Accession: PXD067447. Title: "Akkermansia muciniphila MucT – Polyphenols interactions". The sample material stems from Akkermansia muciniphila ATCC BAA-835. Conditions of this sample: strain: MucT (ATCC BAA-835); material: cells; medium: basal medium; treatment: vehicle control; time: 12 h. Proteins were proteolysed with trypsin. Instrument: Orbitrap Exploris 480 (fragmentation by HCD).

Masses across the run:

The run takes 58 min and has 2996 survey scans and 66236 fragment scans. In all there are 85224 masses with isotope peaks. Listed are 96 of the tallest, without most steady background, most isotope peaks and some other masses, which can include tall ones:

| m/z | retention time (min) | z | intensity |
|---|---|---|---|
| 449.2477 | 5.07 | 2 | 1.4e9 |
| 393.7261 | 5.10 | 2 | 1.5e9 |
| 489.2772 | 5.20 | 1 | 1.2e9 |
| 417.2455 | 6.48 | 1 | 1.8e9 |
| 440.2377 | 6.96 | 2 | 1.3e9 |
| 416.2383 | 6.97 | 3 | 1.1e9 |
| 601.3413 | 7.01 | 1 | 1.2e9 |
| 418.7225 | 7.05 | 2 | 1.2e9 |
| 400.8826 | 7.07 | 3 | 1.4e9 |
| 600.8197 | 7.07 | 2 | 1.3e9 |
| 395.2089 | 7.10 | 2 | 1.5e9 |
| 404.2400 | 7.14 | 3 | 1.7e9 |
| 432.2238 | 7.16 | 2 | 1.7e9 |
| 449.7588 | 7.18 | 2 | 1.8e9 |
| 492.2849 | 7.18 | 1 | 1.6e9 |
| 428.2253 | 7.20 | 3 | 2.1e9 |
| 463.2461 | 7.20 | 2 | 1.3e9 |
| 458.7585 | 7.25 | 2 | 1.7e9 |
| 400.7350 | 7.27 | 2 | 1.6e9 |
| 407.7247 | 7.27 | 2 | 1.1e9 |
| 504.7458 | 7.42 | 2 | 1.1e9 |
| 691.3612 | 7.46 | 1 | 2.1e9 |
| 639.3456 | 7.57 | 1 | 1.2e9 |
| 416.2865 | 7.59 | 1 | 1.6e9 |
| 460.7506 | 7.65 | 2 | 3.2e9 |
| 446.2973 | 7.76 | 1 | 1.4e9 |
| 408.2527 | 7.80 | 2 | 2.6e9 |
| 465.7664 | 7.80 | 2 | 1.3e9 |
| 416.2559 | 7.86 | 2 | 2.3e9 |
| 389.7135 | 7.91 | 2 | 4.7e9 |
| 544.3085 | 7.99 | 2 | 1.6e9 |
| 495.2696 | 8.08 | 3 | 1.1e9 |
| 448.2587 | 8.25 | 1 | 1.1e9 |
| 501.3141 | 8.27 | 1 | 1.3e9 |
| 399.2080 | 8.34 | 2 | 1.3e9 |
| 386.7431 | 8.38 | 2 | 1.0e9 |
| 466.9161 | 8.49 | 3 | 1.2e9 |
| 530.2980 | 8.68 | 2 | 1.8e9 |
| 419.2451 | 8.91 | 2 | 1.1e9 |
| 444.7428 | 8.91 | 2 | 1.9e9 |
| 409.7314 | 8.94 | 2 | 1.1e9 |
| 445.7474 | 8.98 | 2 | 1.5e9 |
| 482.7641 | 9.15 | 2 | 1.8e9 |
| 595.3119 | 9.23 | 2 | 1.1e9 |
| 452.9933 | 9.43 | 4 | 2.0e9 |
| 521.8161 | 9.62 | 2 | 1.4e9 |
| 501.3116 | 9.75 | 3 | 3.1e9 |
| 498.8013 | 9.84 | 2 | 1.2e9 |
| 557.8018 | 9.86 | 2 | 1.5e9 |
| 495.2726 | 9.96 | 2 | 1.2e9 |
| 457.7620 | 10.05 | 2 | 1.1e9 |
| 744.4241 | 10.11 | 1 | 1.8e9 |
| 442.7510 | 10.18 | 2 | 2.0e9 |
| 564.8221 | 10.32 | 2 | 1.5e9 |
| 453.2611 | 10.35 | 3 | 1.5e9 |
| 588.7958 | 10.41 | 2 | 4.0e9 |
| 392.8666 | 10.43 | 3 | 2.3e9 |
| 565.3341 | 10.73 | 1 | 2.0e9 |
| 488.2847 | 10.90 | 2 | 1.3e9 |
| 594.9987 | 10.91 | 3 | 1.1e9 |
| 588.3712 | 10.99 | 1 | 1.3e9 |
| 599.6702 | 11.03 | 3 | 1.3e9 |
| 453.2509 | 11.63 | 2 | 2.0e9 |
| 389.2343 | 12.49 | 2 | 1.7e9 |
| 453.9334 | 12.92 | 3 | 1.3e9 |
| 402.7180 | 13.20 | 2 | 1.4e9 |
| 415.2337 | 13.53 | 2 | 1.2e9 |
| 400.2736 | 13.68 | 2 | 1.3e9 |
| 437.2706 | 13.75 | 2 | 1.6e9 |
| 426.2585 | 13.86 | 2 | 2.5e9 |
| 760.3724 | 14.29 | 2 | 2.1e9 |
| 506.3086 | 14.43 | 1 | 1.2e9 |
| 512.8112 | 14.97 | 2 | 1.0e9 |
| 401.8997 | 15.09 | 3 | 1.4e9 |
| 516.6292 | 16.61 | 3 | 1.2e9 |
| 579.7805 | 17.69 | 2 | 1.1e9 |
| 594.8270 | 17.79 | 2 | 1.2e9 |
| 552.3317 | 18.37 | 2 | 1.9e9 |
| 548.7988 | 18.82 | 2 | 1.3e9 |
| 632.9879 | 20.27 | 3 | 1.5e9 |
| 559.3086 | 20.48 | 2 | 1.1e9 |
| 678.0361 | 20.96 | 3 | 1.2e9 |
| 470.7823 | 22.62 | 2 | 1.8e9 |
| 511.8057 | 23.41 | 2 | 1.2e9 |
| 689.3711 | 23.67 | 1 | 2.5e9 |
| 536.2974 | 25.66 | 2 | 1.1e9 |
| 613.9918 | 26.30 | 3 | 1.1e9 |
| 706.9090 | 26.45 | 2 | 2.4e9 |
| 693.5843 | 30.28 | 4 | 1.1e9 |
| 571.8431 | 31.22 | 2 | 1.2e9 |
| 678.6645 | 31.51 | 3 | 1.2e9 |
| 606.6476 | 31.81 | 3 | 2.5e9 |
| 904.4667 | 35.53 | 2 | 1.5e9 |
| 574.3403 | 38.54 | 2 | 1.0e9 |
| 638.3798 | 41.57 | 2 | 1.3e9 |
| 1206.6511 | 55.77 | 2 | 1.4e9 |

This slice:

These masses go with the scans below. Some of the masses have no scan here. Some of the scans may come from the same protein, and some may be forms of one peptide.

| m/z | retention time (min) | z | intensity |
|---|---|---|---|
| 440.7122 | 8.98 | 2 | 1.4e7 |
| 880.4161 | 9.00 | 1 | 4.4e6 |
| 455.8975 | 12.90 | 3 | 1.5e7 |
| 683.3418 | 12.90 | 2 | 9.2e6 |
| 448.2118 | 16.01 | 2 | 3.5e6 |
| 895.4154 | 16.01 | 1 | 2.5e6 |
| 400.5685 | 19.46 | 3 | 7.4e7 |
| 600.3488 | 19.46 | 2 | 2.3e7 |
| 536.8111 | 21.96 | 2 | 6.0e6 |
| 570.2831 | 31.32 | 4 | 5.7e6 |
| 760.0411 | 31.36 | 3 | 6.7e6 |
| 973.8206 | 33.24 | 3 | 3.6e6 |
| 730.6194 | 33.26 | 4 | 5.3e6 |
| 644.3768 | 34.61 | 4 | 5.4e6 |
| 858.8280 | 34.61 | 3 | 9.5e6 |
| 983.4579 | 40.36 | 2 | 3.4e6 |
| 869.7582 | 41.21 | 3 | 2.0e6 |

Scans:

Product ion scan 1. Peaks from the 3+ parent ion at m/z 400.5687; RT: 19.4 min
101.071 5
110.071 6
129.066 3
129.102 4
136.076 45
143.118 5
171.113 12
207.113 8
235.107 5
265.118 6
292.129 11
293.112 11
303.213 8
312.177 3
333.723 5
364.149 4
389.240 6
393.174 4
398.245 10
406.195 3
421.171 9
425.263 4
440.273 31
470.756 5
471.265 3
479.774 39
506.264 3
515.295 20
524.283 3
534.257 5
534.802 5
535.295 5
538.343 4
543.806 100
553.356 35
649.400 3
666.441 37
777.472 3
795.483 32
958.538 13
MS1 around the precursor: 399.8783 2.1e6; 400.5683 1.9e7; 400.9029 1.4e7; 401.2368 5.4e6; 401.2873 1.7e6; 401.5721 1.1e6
Peptide matches:
#1 LGAYELLHRK, 99%
Protein: Transcription antitermination protein NusB (nusB, B2UNF0)
Assigned peaks:
101.071 5 GA-CO internal
110.071 6 imm(H)
129.066 3 GA internal
129.102 4 y1-H2O
136.076 45 imm(Y)
143.118 5 a2
171.113 12 b2
207.113 8 AY-CO internal
235.107 5 AY internal
265.118 6 YE-CO internal
292.129 11 GAY internal
293.112 11 YE internal
303.213 8 y2
312.177 3 unassigned
333.723 5 y5++
364.149 4 AYE internal
389.240 6 y6-H2O++
393.174 4 unassigned
398.245 10 y6++
406.195 3 YEL internal
421.171 9 GAYE internal
425.263 4 unassigned
440.273 31 y3
470.756 5 unassigned
471.265 3 y7-NH3++
479.774 39 y7++
506.264 3 a5
515.295 20 y8++
524.283 3 unassigned
534.257 5 b5
534.802 5 y9-H2O++
535.295 5 y9-NH3++
538.343 4 unassigned
543.806 100 y9++
553.356 35 y4
649.400 3 unassigned
666.441 37 y5
777.472 3 y6-H2O
795.483 32 y6
958.538 13 y7

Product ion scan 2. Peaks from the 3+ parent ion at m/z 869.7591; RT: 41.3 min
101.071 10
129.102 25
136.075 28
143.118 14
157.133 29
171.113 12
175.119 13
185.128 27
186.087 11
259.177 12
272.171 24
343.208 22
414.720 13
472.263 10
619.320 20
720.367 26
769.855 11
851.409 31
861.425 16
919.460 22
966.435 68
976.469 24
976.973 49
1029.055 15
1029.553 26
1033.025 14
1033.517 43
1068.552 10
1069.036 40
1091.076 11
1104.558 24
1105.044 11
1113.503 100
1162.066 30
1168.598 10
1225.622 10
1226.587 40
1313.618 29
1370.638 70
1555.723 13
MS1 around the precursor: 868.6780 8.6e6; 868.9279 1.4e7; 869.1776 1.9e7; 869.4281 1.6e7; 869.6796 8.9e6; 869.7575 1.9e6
Peptide matches:
#1 DGLDAAIDSTLENYSPERVSAIDR, 60%
Protein: Transcription antitermination protein NusB (nusB, B2UNF0), if the peptide is right
Assigned peaks:
101.071 10 unassigned
129.102 25 unassigned
136.075 28 imm(Y)
143.118 14 unassigned
157.133 29 unassigned
171.113 12 unassigned
175.119 13 y1
185.128 27 unassigned
186.087 11 unassigned
259.177 12 unassigned
272.171 24 unassigned
343.208 22 unassigned
414.720 13 unassigned
472.263 10 unassigned
619.320 20 unassigned
720.367 26 unassigned
769.855 11 unassigned
851.409 31 unassigned
861.425 16 unassigned
919.460 22 unassigned
966.435 68 unassigned
976.469 24 y17++
976.973 49 y17++ M+1
1029.055 15 unassigned
1029.553 26 unassigned
1033.025 14 y18++
1033.517 43 unassigned
1068.552 10 y19++
1069.036 40 unassigned
1091.076 11 unassigned
1104.558 24 unassigned
1105.044 11 unassigned
1113.503 100 unassigned
1162.066 30 unassigned
1168.598 10 unassigned
1225.622 10 unassigned
1226.587 40 unassigned
1313.618 29 unassigned
1370.638 70 unassigned
1555.723 13 unassigned

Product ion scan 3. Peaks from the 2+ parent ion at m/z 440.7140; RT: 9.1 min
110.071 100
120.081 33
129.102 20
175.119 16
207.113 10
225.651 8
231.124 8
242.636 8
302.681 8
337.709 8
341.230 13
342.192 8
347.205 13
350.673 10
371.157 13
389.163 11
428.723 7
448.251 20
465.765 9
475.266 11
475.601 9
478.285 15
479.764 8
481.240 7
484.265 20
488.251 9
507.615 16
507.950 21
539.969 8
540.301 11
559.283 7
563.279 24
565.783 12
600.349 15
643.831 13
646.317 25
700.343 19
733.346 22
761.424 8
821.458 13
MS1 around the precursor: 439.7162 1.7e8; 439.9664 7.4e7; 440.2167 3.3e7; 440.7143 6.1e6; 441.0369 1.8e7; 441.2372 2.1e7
Peptide matches:
#1 FSSAESPR, 99%
Protein: Transcription antitermination protein NusB (nusB, B2UNF0)
Assigned peaks:
110.071 100 unassigned
120.081 33 imm(F)
129.102 20 unassigned
175.119 16 y1
207.113 10 a2
225.651 8 unassigned
231.124 8 unassigned
242.636 8 unassigned
302.681 8 unassigned
337.709 8 unassigned
341.230 13 unassigned
342.192 8 unassigned
347.205 13 unassigned
350.673 10 unassigned
371.157 13 unassigned
389.163 11 unassigned
428.723 7 unassigned
448.251 20 unassigned
465.765 9 unassigned
475.266 11 unassigned
475.601 9 unassigned
478.285 15 unassigned
479.764 8 unassigned
481.240 7 unassigned
484.265 20 unassigned
488.251 9 y4
507.615 16 unassigned
507.950 21 unassigned
539.969 8 unassigned
540.301 11 unassigned
559.283 7 y5
563.279 24 unassigned
565.783 12 unassigned
600.349 15 unassigned
643.831 13 unassigned
646.317 25 y6
700.343 19 unassigned
733.346 22 y7
761.424 8 unassigned
821.458 13 unassigned

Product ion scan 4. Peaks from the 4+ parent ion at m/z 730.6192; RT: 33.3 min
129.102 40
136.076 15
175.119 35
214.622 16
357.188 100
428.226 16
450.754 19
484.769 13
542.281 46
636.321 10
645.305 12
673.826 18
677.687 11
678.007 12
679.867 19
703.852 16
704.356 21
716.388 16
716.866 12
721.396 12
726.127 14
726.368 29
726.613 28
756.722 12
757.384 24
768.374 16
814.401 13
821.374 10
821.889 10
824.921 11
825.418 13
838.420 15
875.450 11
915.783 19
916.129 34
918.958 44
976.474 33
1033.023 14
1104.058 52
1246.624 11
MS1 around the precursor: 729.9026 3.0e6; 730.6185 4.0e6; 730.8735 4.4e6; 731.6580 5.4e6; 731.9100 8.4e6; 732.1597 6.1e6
Peptide matches:
#1 RRDGLDAAIDSTLENYSPERVSAIDR, 90%
Protein: Transcription antitermination protein NusB (nusB, B2UNF0)
Assigned peaks:
129.102 40 unassigned
136.076 15 imm(Y)
175.119 35 y1
214.622 16 b3++
357.188 100 b6++
428.226 16 b8++
450.754 19 unassigned
484.769 13 b9++
542.281 46 b10++
636.321 10 b12++
645.305 12 unassigned
673.826 18 unassigned
677.687 11 unassigned
678.007 12 unassigned
679.867 19 unassigned
703.852 16 y12++
704.356 21 y12++ M+1
716.388 16 unassigned
716.866 12 unassigned
721.396 12 unassigned
726.127 14 parent-H2O++++
726.368 29 parent-NH3++++
726.613 28 parent-NH3++++ M+1
756.722 12 unassigned
757.384 24 b14++
768.374 16 y13++
814.401 13 b15++
821.374 10 unassigned
821.889 10 unassigned
824.921 11 y14++
825.418 13 y14++ M+1
838.420 15 b8-NH3
875.450 11 y15++
915.783 19 b25+++
916.129 34 unassigned
918.958 44 y16++
976.474 33 y17++
1033.023 14 y18++
1104.058 52 y20++
1246.624 11 y23++

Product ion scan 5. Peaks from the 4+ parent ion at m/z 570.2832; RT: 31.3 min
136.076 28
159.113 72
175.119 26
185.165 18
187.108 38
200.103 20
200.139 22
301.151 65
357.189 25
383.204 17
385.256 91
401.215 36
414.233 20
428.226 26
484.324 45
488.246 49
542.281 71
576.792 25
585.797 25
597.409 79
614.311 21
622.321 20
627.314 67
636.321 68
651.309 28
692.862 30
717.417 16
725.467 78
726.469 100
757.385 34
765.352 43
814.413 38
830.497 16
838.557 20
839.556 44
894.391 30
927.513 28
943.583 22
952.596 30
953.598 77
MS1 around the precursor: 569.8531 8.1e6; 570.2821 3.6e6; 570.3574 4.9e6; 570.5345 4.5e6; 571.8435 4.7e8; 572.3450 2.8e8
Relative to scan 4, the neutral mass is about 641.34 Da lighter. The peaks in common include scan 4's b6++, b8++, b10++, b12++, b14++, b15++ and y1.
Peptide matches:
#1 RRDGLDAAIDSTLENYSPER, 99%
Protein: Transcription antitermination protein NusB (nusB, B2UNF0)
Assigned peaks:
136.076 28 imm(Y)
159.113 72 unassigned
175.119 26 y1
185.165 18 unassigned
187.108 38 unassigned
200.103 20 unassigned
200.139 22 unassigned
301.151 65 unassigned
357.189 25 b6++
383.204 17 y3-H2O
385.256 91 unassigned
401.215 36 y3
414.233 20 unassigned
428.226 26 b8++
484.324 45 unassigned
488.246 49 y4
542.281 71 b10++
576.792 25 b11-H2O++
585.797 25 b11++
597.409 79 unassigned
614.311 21 unassigned
622.321 20 unassigned
627.314 67 b12-H2O++
636.321 68 b12++
651.309 28 y5
692.862 30 b13++
717.417 16 unassigned
725.467 78 unassigned
726.469 100 unassigned
757.385 34 b14++
765.352 43 y6
814.413 38 b15++
830.497 16 unassigned
838.557 20 unassigned
839.556 44 unassigned
894.391 30 y7
927.513 28 unassigned
943.583 22 unassigned
952.596 30 unassigned
953.598 77 unassigned
Further peaks fit a co-eluting peptide: SVNLQLVPIR (2+), giving b2 at 187.108, b3 at 301.151, y3 at 385.256, b4 at 414.233, y4 at 484.324, y5 at 597.409, y6 at 725.467, y8 at 952.596

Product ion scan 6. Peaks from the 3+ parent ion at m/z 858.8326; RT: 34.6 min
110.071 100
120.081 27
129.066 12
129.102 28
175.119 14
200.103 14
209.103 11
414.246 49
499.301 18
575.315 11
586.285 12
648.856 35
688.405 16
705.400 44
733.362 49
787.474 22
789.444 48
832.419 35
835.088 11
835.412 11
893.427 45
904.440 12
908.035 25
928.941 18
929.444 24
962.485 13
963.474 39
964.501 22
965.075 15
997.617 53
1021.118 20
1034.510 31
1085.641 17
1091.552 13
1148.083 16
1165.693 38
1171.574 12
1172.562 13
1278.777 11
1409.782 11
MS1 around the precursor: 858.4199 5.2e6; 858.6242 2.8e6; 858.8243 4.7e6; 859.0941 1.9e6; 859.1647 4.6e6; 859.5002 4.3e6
Peptide matches:
#1 LGAYELLHRKDLPAPIVISEAIR, 90%
Protein: Transcription antitermination protein NusB (nusB, B2UNF0)
Assigned peaks:
110.071 100 imm(H)
120.081 27 unassigned
129.066 12 GA internal
129.102 28 unassigned
175.119 14 y1
200.103 14 unassigned
209.103 11 unassigned
414.246 49 unassigned
499.301 18 y9++
575.315 11 y5
586.285 12 unassigned
648.856 35 b11++
688.405 16 y6
705.400 44 b12++
733.362 49 unassigned
787.474 22 y7
789.444 48 b14++
832.419 35 unassigned
835.088 11 unassigned
835.412 11 unassigned
893.427 45 unassigned
904.440 12 unassigned
908.035 25 y16++
928.941 18 unassigned
929.444 24 unassigned
962.485 13 unassigned
963.474 39 unassigned
964.501 22 unassigned
965.075 15 unassigned
997.617 53 unassigned
1021.118 20 y18++
1034.510 31 unassigned
1085.641 17 y19++
1091.552 13 unassigned
1148.083 16 unassigned
1165.693 38 y11
1171.574 12 unassigned
1172.562 13 unassigned
1278.777 11 y12
1409.782 11 b12

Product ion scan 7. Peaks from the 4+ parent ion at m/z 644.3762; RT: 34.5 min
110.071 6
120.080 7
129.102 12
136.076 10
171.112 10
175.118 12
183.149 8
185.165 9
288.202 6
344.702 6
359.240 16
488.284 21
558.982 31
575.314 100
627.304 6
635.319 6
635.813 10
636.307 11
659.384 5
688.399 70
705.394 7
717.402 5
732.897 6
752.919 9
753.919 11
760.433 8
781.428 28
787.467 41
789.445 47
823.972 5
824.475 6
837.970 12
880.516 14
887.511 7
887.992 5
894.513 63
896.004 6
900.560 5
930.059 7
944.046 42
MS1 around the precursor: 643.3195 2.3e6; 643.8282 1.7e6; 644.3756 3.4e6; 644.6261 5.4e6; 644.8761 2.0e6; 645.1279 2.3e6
Same neutral mass as scan 6, in a different charge state and at about the same time. The peaks in common include that scan's b12++, b14++, y1, y5, y6 and y7.
Peptide matches:
#1 LGAYELLHRKDLPAPIVISEAIR, 99%
Protein: Transcription antitermination protein NusB (nusB, B2UNF0)
Assigned peaks:
110.071 6 imm(H)
120.080 7 unassigned
129.102 12 unassigned
136.076 10 imm(Y)
171.112 10 b2
175.118 12 y1
183.149 8 unassigned
185.165 9 unassigned
288.202 6 y2
344.702 6 y6++
359.240 16 y3
488.284 21 y4
558.982 31 b15+++
575.314 100 y5
627.304 6 unassigned
635.319 6 unassigned
635.813 10 unassigned
636.307 11 unassigned
659.384 5 unassigned
688.399 70 y6
705.394 7 b12++
717.402 5 unassigned
732.897 6 unassigned
752.919 9 unassigned
753.919 11 b13++
760.433 8 b7
781.428 28 unassigned
787.467 41 y7
789.445 47 b14++
823.972 5 unassigned
824.475 6 unassigned
837.970 12 b15++
880.516 14 unassigned
887.511 7 unassigned
887.992 5 unassigned
894.513 63 b16++
896.004 6 unassigned
900.560 5 y8
930.059 7 unassigned
944.046 42 b17++

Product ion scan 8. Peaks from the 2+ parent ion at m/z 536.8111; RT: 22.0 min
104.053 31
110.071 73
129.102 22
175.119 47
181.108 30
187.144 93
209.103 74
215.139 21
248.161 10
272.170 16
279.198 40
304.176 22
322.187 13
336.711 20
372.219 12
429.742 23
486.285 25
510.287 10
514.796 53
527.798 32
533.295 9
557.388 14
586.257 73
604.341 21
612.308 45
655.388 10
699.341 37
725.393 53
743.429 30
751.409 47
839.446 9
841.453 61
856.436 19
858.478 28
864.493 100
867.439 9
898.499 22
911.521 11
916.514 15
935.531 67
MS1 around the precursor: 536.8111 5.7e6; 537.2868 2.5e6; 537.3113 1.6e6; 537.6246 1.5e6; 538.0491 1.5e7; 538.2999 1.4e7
Peptide matches:
#1 TLGEDILRR, 99%
Protein: Transcription antitermination protein NusB (nusB, B2UNF0)
Assigned peaks:
104.053 31 unassigned
110.071 73 unassigned
129.102 22 unassigned
175.119 47 y1
181.108 30 unassigned
187.144 93 a2
209.103 74 unassigned
215.139 21 b2
248.161 10 unassigned
272.170 16 unassigned
279.198 40 y4++
304.176 22 unassigned
322.187 13 unassigned
336.711 20 y5++
372.219 12 unassigned
429.742 23 y7++
486.285 25 y8++
510.287 10 unassigned
514.796 53 unassigned
527.798 32 parent-H2O++
533.295 9 unassigned
557.388 14 y4
586.257 73 unassigned
604.341 21 unassigned
612.308 45 unassigned
655.388 10 y5-NH3
699.341 37 unassigned
725.393 53 unassigned
743.429 30 unassigned
751.409 47 unassigned
839.446 9 unassigned
841.453 61 y7-NH3
856.436 19 unassigned
858.478 28 y7
864.493 100 unassigned
867.439 9 unassigned
898.499 22 b8
911.521 11 unassigned
916.514 15 unassigned
935.531 67 unassigned
Further peaks fit a co-eluting peptide: RANEDIPAPLAVDTK (3+), giving y2 at 248.161, y5 at 533.295, b5 at 586.257, b6 at 699.341, y7 at 743.429, y9 at 911.521

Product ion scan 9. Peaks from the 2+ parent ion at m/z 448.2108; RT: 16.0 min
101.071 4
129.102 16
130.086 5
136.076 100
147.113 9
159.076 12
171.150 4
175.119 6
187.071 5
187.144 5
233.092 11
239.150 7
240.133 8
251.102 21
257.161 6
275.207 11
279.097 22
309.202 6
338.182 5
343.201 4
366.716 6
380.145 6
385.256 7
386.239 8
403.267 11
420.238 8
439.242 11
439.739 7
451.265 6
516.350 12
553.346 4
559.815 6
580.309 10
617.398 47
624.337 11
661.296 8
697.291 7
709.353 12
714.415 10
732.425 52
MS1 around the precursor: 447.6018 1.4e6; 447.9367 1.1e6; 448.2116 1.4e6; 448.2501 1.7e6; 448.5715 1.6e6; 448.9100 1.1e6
Peptide matches:
#1 DAEELYR, 99%
Protein: Transcription antitermination protein NusB (nusB, B2UNF0)
Assigned peaks:
101.071 4 unassigned
129.102 16 unassigned
130.086 5 unassigned
136.076 100 imm(Y)
147.113 9 unassigned
159.076 12 a2
171.150 4 unassigned
175.119 6 y1
187.071 5 b2
187.144 5 unassigned
233.092 11 unassigned
239.150 7 unassigned
240.133 8 unassigned
251.102 21 unassigned
257.161 6 unassigned
275.207 11 unassigned
279.097 22 unassigned
309.202 6 unassigned
338.182 5 y2
343.201 4 unassigned
366.716 6 unassigned
380.145 6 unassigned
385.256 7 unassigned
386.239 8 unassigned
403.267 11 unassigned
420.238 8 unassigned
439.242 11 unassigned
439.739 7 unassigned
451.265 6 y3
516.350 12 unassigned
553.346 4 unassigned
559.815 6 unassigned
580.309 10 y4
617.398 47 unassigned
624.337 11 unassigned
661.296 8 unassigned
697.291 7 unassigned
709.353 12 y5
714.415 10 unassigned
732.425 52 unassigned

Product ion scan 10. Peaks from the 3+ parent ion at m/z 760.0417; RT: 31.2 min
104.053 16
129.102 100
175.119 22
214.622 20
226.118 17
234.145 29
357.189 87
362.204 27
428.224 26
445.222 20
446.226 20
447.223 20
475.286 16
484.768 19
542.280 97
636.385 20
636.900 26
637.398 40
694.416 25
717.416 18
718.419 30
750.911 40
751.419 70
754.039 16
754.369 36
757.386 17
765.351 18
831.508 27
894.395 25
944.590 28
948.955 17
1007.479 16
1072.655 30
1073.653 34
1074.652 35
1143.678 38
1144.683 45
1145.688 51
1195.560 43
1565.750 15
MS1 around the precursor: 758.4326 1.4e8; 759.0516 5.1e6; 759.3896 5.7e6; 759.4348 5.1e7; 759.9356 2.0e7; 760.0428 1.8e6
Same neutral mass as scan 5, at another charge and at about the same time. Recurring here: scan 5's b6++, b8++, b10++, b14++, y1, y6 and y7.
Peptide matches:
#1 RRDGLDAAIDSTLENYSPER, 90%
Protein: Transcription antitermination protein NusB (nusB, B2UNF0)
Assigned peaks:
104.053 16 unassigned
129.102 100 unassigned
175.119 22 y1
214.622 20 b3++
226.118 17 unassigned
234.145 29 unassigned
357.189 87 b6++
362.204 27 unassigned
428.224 26 b8++
445.222 20 unassigned
446.226 20 unassigned
447.223 20 unassigned
475.286 16 unassigned
484.768 19 b9++
542.280 97 b10++
636.385 20 unassigned
636.900 26 unassigned
637.398 40 unassigned
694.416 25 unassigned
717.416 18 unassigned
718.419 30 unassigned
750.911 40 unassigned
751.419 70 unassigned
754.039 16 parent-H2O+++
754.369 36 parent-NH3+++
757.386 17 b14++
765.351 18 y6
831.508 27 unassigned
894.395 25 y7
944.590 28 unassigned
948.955 17 unassigned
1007.479 16 y8
1072.655 30 unassigned
1073.653 34 unassigned
1074.652 35 unassigned
1143.678 38 unassigned
1144.683 45 unassigned
1145.688 51 unassigned
1195.560 43 y10
1565.750 15 y14

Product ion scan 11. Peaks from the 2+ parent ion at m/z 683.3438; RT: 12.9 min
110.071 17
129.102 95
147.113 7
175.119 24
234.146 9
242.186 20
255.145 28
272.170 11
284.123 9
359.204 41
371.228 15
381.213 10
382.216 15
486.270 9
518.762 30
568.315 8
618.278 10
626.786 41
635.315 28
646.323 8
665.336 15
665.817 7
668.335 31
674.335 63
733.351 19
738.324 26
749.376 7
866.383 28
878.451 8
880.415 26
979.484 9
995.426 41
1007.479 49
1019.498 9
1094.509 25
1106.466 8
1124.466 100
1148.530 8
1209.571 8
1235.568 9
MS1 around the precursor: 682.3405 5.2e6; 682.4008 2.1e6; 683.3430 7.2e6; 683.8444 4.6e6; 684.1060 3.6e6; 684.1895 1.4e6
Compared with scan 3, this peptide measures about 485.26 Da heavier. Shared peaks include scan 3's y1, y6 and y7.
Peptide matches:
#1 LSERFSSAESPR, 99%
Protein: Transcription antitermination protein NusB (nusB, B2UNF0)
Assigned peaks:
110.071 17 unassigned
129.102 95 unassigned
147.113 7 unassigned
175.119 24 y1
234.146 9 unassigned
242.186 20 unassigned
255.145 28 y2-NH3
272.170 11 y2
284.123 9 unassigned
359.204 41 y3
371.228 15 unassigned
381.213 10 unassigned
382.216 15 unassigned
486.270 9 b4
518.762 30 y9++
568.315 8 unassigned
618.278 10 y11-NH3++
626.786 41 unassigned
635.315 28 unassigned
646.323 8 y6
665.336 15 unassigned
665.817 7 unassigned
668.335 31 unassigned
674.335 63 parent-H2O++
733.351 19 y7
738.324 26 unassigned
749.376 7 unassigned
866.383 28 unassigned
878.451 8 unassigned
880.415 26 y8
979.484 9 a9
995.426 41 unassigned
1007.479 49 b9
1019.498 9 y9-NH3
1094.509 25 b10
1106.466 8 unassigned
1124.466 100 unassigned
1148.530 8 y10-NH3
1209.571 8 unassigned
1235.568 9 y11-NH3

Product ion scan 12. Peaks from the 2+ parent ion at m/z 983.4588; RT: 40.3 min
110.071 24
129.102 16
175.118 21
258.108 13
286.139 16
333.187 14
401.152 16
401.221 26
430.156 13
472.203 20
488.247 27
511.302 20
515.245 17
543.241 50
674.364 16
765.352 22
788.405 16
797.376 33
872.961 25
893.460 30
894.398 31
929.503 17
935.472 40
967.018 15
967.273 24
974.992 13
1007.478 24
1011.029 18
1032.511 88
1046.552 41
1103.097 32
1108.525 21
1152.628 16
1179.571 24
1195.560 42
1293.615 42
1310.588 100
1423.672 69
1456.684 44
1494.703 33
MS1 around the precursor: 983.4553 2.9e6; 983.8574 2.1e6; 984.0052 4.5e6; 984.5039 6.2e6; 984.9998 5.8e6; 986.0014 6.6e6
Compared with scan 10, the neutral mass is about 312.20 Da lighter. Shared peaks include scan 10's y1, y6, y7, y8 and y10.
Peptide matches:
#1 DGLDAAIDSTLENYSPER, 99%
Protein: Transcription antitermination protein NusB (nusB, B2UNF0)
Assigned peaks:
110.071 24 unassigned
129.102 16 unassigned
175.118 21 y1
258.108 13 DAA internal
286.139 16 b3
333.187 14 unassigned
401.152 16 unassigned
401.221 26 unassigned
430.156 13 unassigned
472.203 20 b5
488.247 27 y4
511.302 20 unassigned
515.245 17 a6
543.241 50 b6
674.364 16 unassigned
765.352 22 y6
788.405 16 unassigned
797.376 33 unassigned
872.961 25 unassigned
893.460 30 unassigned
894.398 31 y7
929.503 17 unassigned
935.472 40 unassigned
967.018 15 unassigned
967.273 24 unassigned
974.992 13 unassigned
1007.478 24 y8
1011.029 18 unassigned
1032.511 88 unassigned
1046.552 41 unassigned
1103.097 32 unassigned
1108.525 21 y9
1152.628 16 unassigned
1179.571 24 unassigned
1195.560 42 y10
1293.615 42 unassigned
1310.588 100 y11
1423.672 69 y12
1456.684 44 unassigned
1494.703 33 y13
Further peaks fit a co-eluting peptide: FILHYNFPPFSVGDTGR (2+), giving y3 at 333.187, b4 at 511.302, b5 at 674.364, b6 at 788.405, b7 at 935.472, y10 at 1032.511, y11 at 1179.571, y12 at 1293.615, y13 at 1456.684

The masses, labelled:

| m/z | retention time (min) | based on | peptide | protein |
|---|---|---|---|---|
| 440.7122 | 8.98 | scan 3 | FSSAESPR | nusB |
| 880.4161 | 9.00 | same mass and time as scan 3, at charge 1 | FSSAESPR | nusB |
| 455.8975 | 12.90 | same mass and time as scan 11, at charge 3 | LSERFSSAESPR | nusB |
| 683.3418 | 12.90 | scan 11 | LSERFSSAESPR | nusB |
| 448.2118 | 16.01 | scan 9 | DAEELYR | nusB |
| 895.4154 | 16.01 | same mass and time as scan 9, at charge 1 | DAEELYR | nusB |
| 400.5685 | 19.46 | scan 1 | LGAYELLHRK | nusB |
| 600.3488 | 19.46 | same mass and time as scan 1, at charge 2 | LGAYELLHRK | nusB |
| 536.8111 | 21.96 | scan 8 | TLGEDILRR | nusB |
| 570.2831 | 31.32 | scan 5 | RRDGLDAAIDSTLENYSPER | nusB |
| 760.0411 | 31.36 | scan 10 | RRDGLDAAIDSTLENYSPER | nusB |
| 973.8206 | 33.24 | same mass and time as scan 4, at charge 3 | RRDGLDAAIDSTLENYSPERVSAIDR | nusB |
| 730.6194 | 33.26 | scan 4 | RRDGLDAAIDSTLENYSPERVSAIDR | nusB |
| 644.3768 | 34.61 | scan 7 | LGAYELLHRKDLPAPIVISEAIR | nusB |
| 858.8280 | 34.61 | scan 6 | LGAYELLHRKDLPAPIVISEAIR | nusB |
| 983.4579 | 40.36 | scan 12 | DGLDAAIDSTLENYSPER | nusB |
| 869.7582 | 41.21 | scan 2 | DGLDAAIDSTLENYSPERVSAIDR (uncertain) | nusB, if the peptide is right |

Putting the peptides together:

- Scans 1, 3, 4, 5, 6, 7, 8, 9, 10, 11 and 12: 9 peptides of Transcription antitermination protein NusB (nusB, B2UNF0). These scans cover residues 196-202, 206-239 and 244-278 of its 294 residues. Scan 2 may belong here too.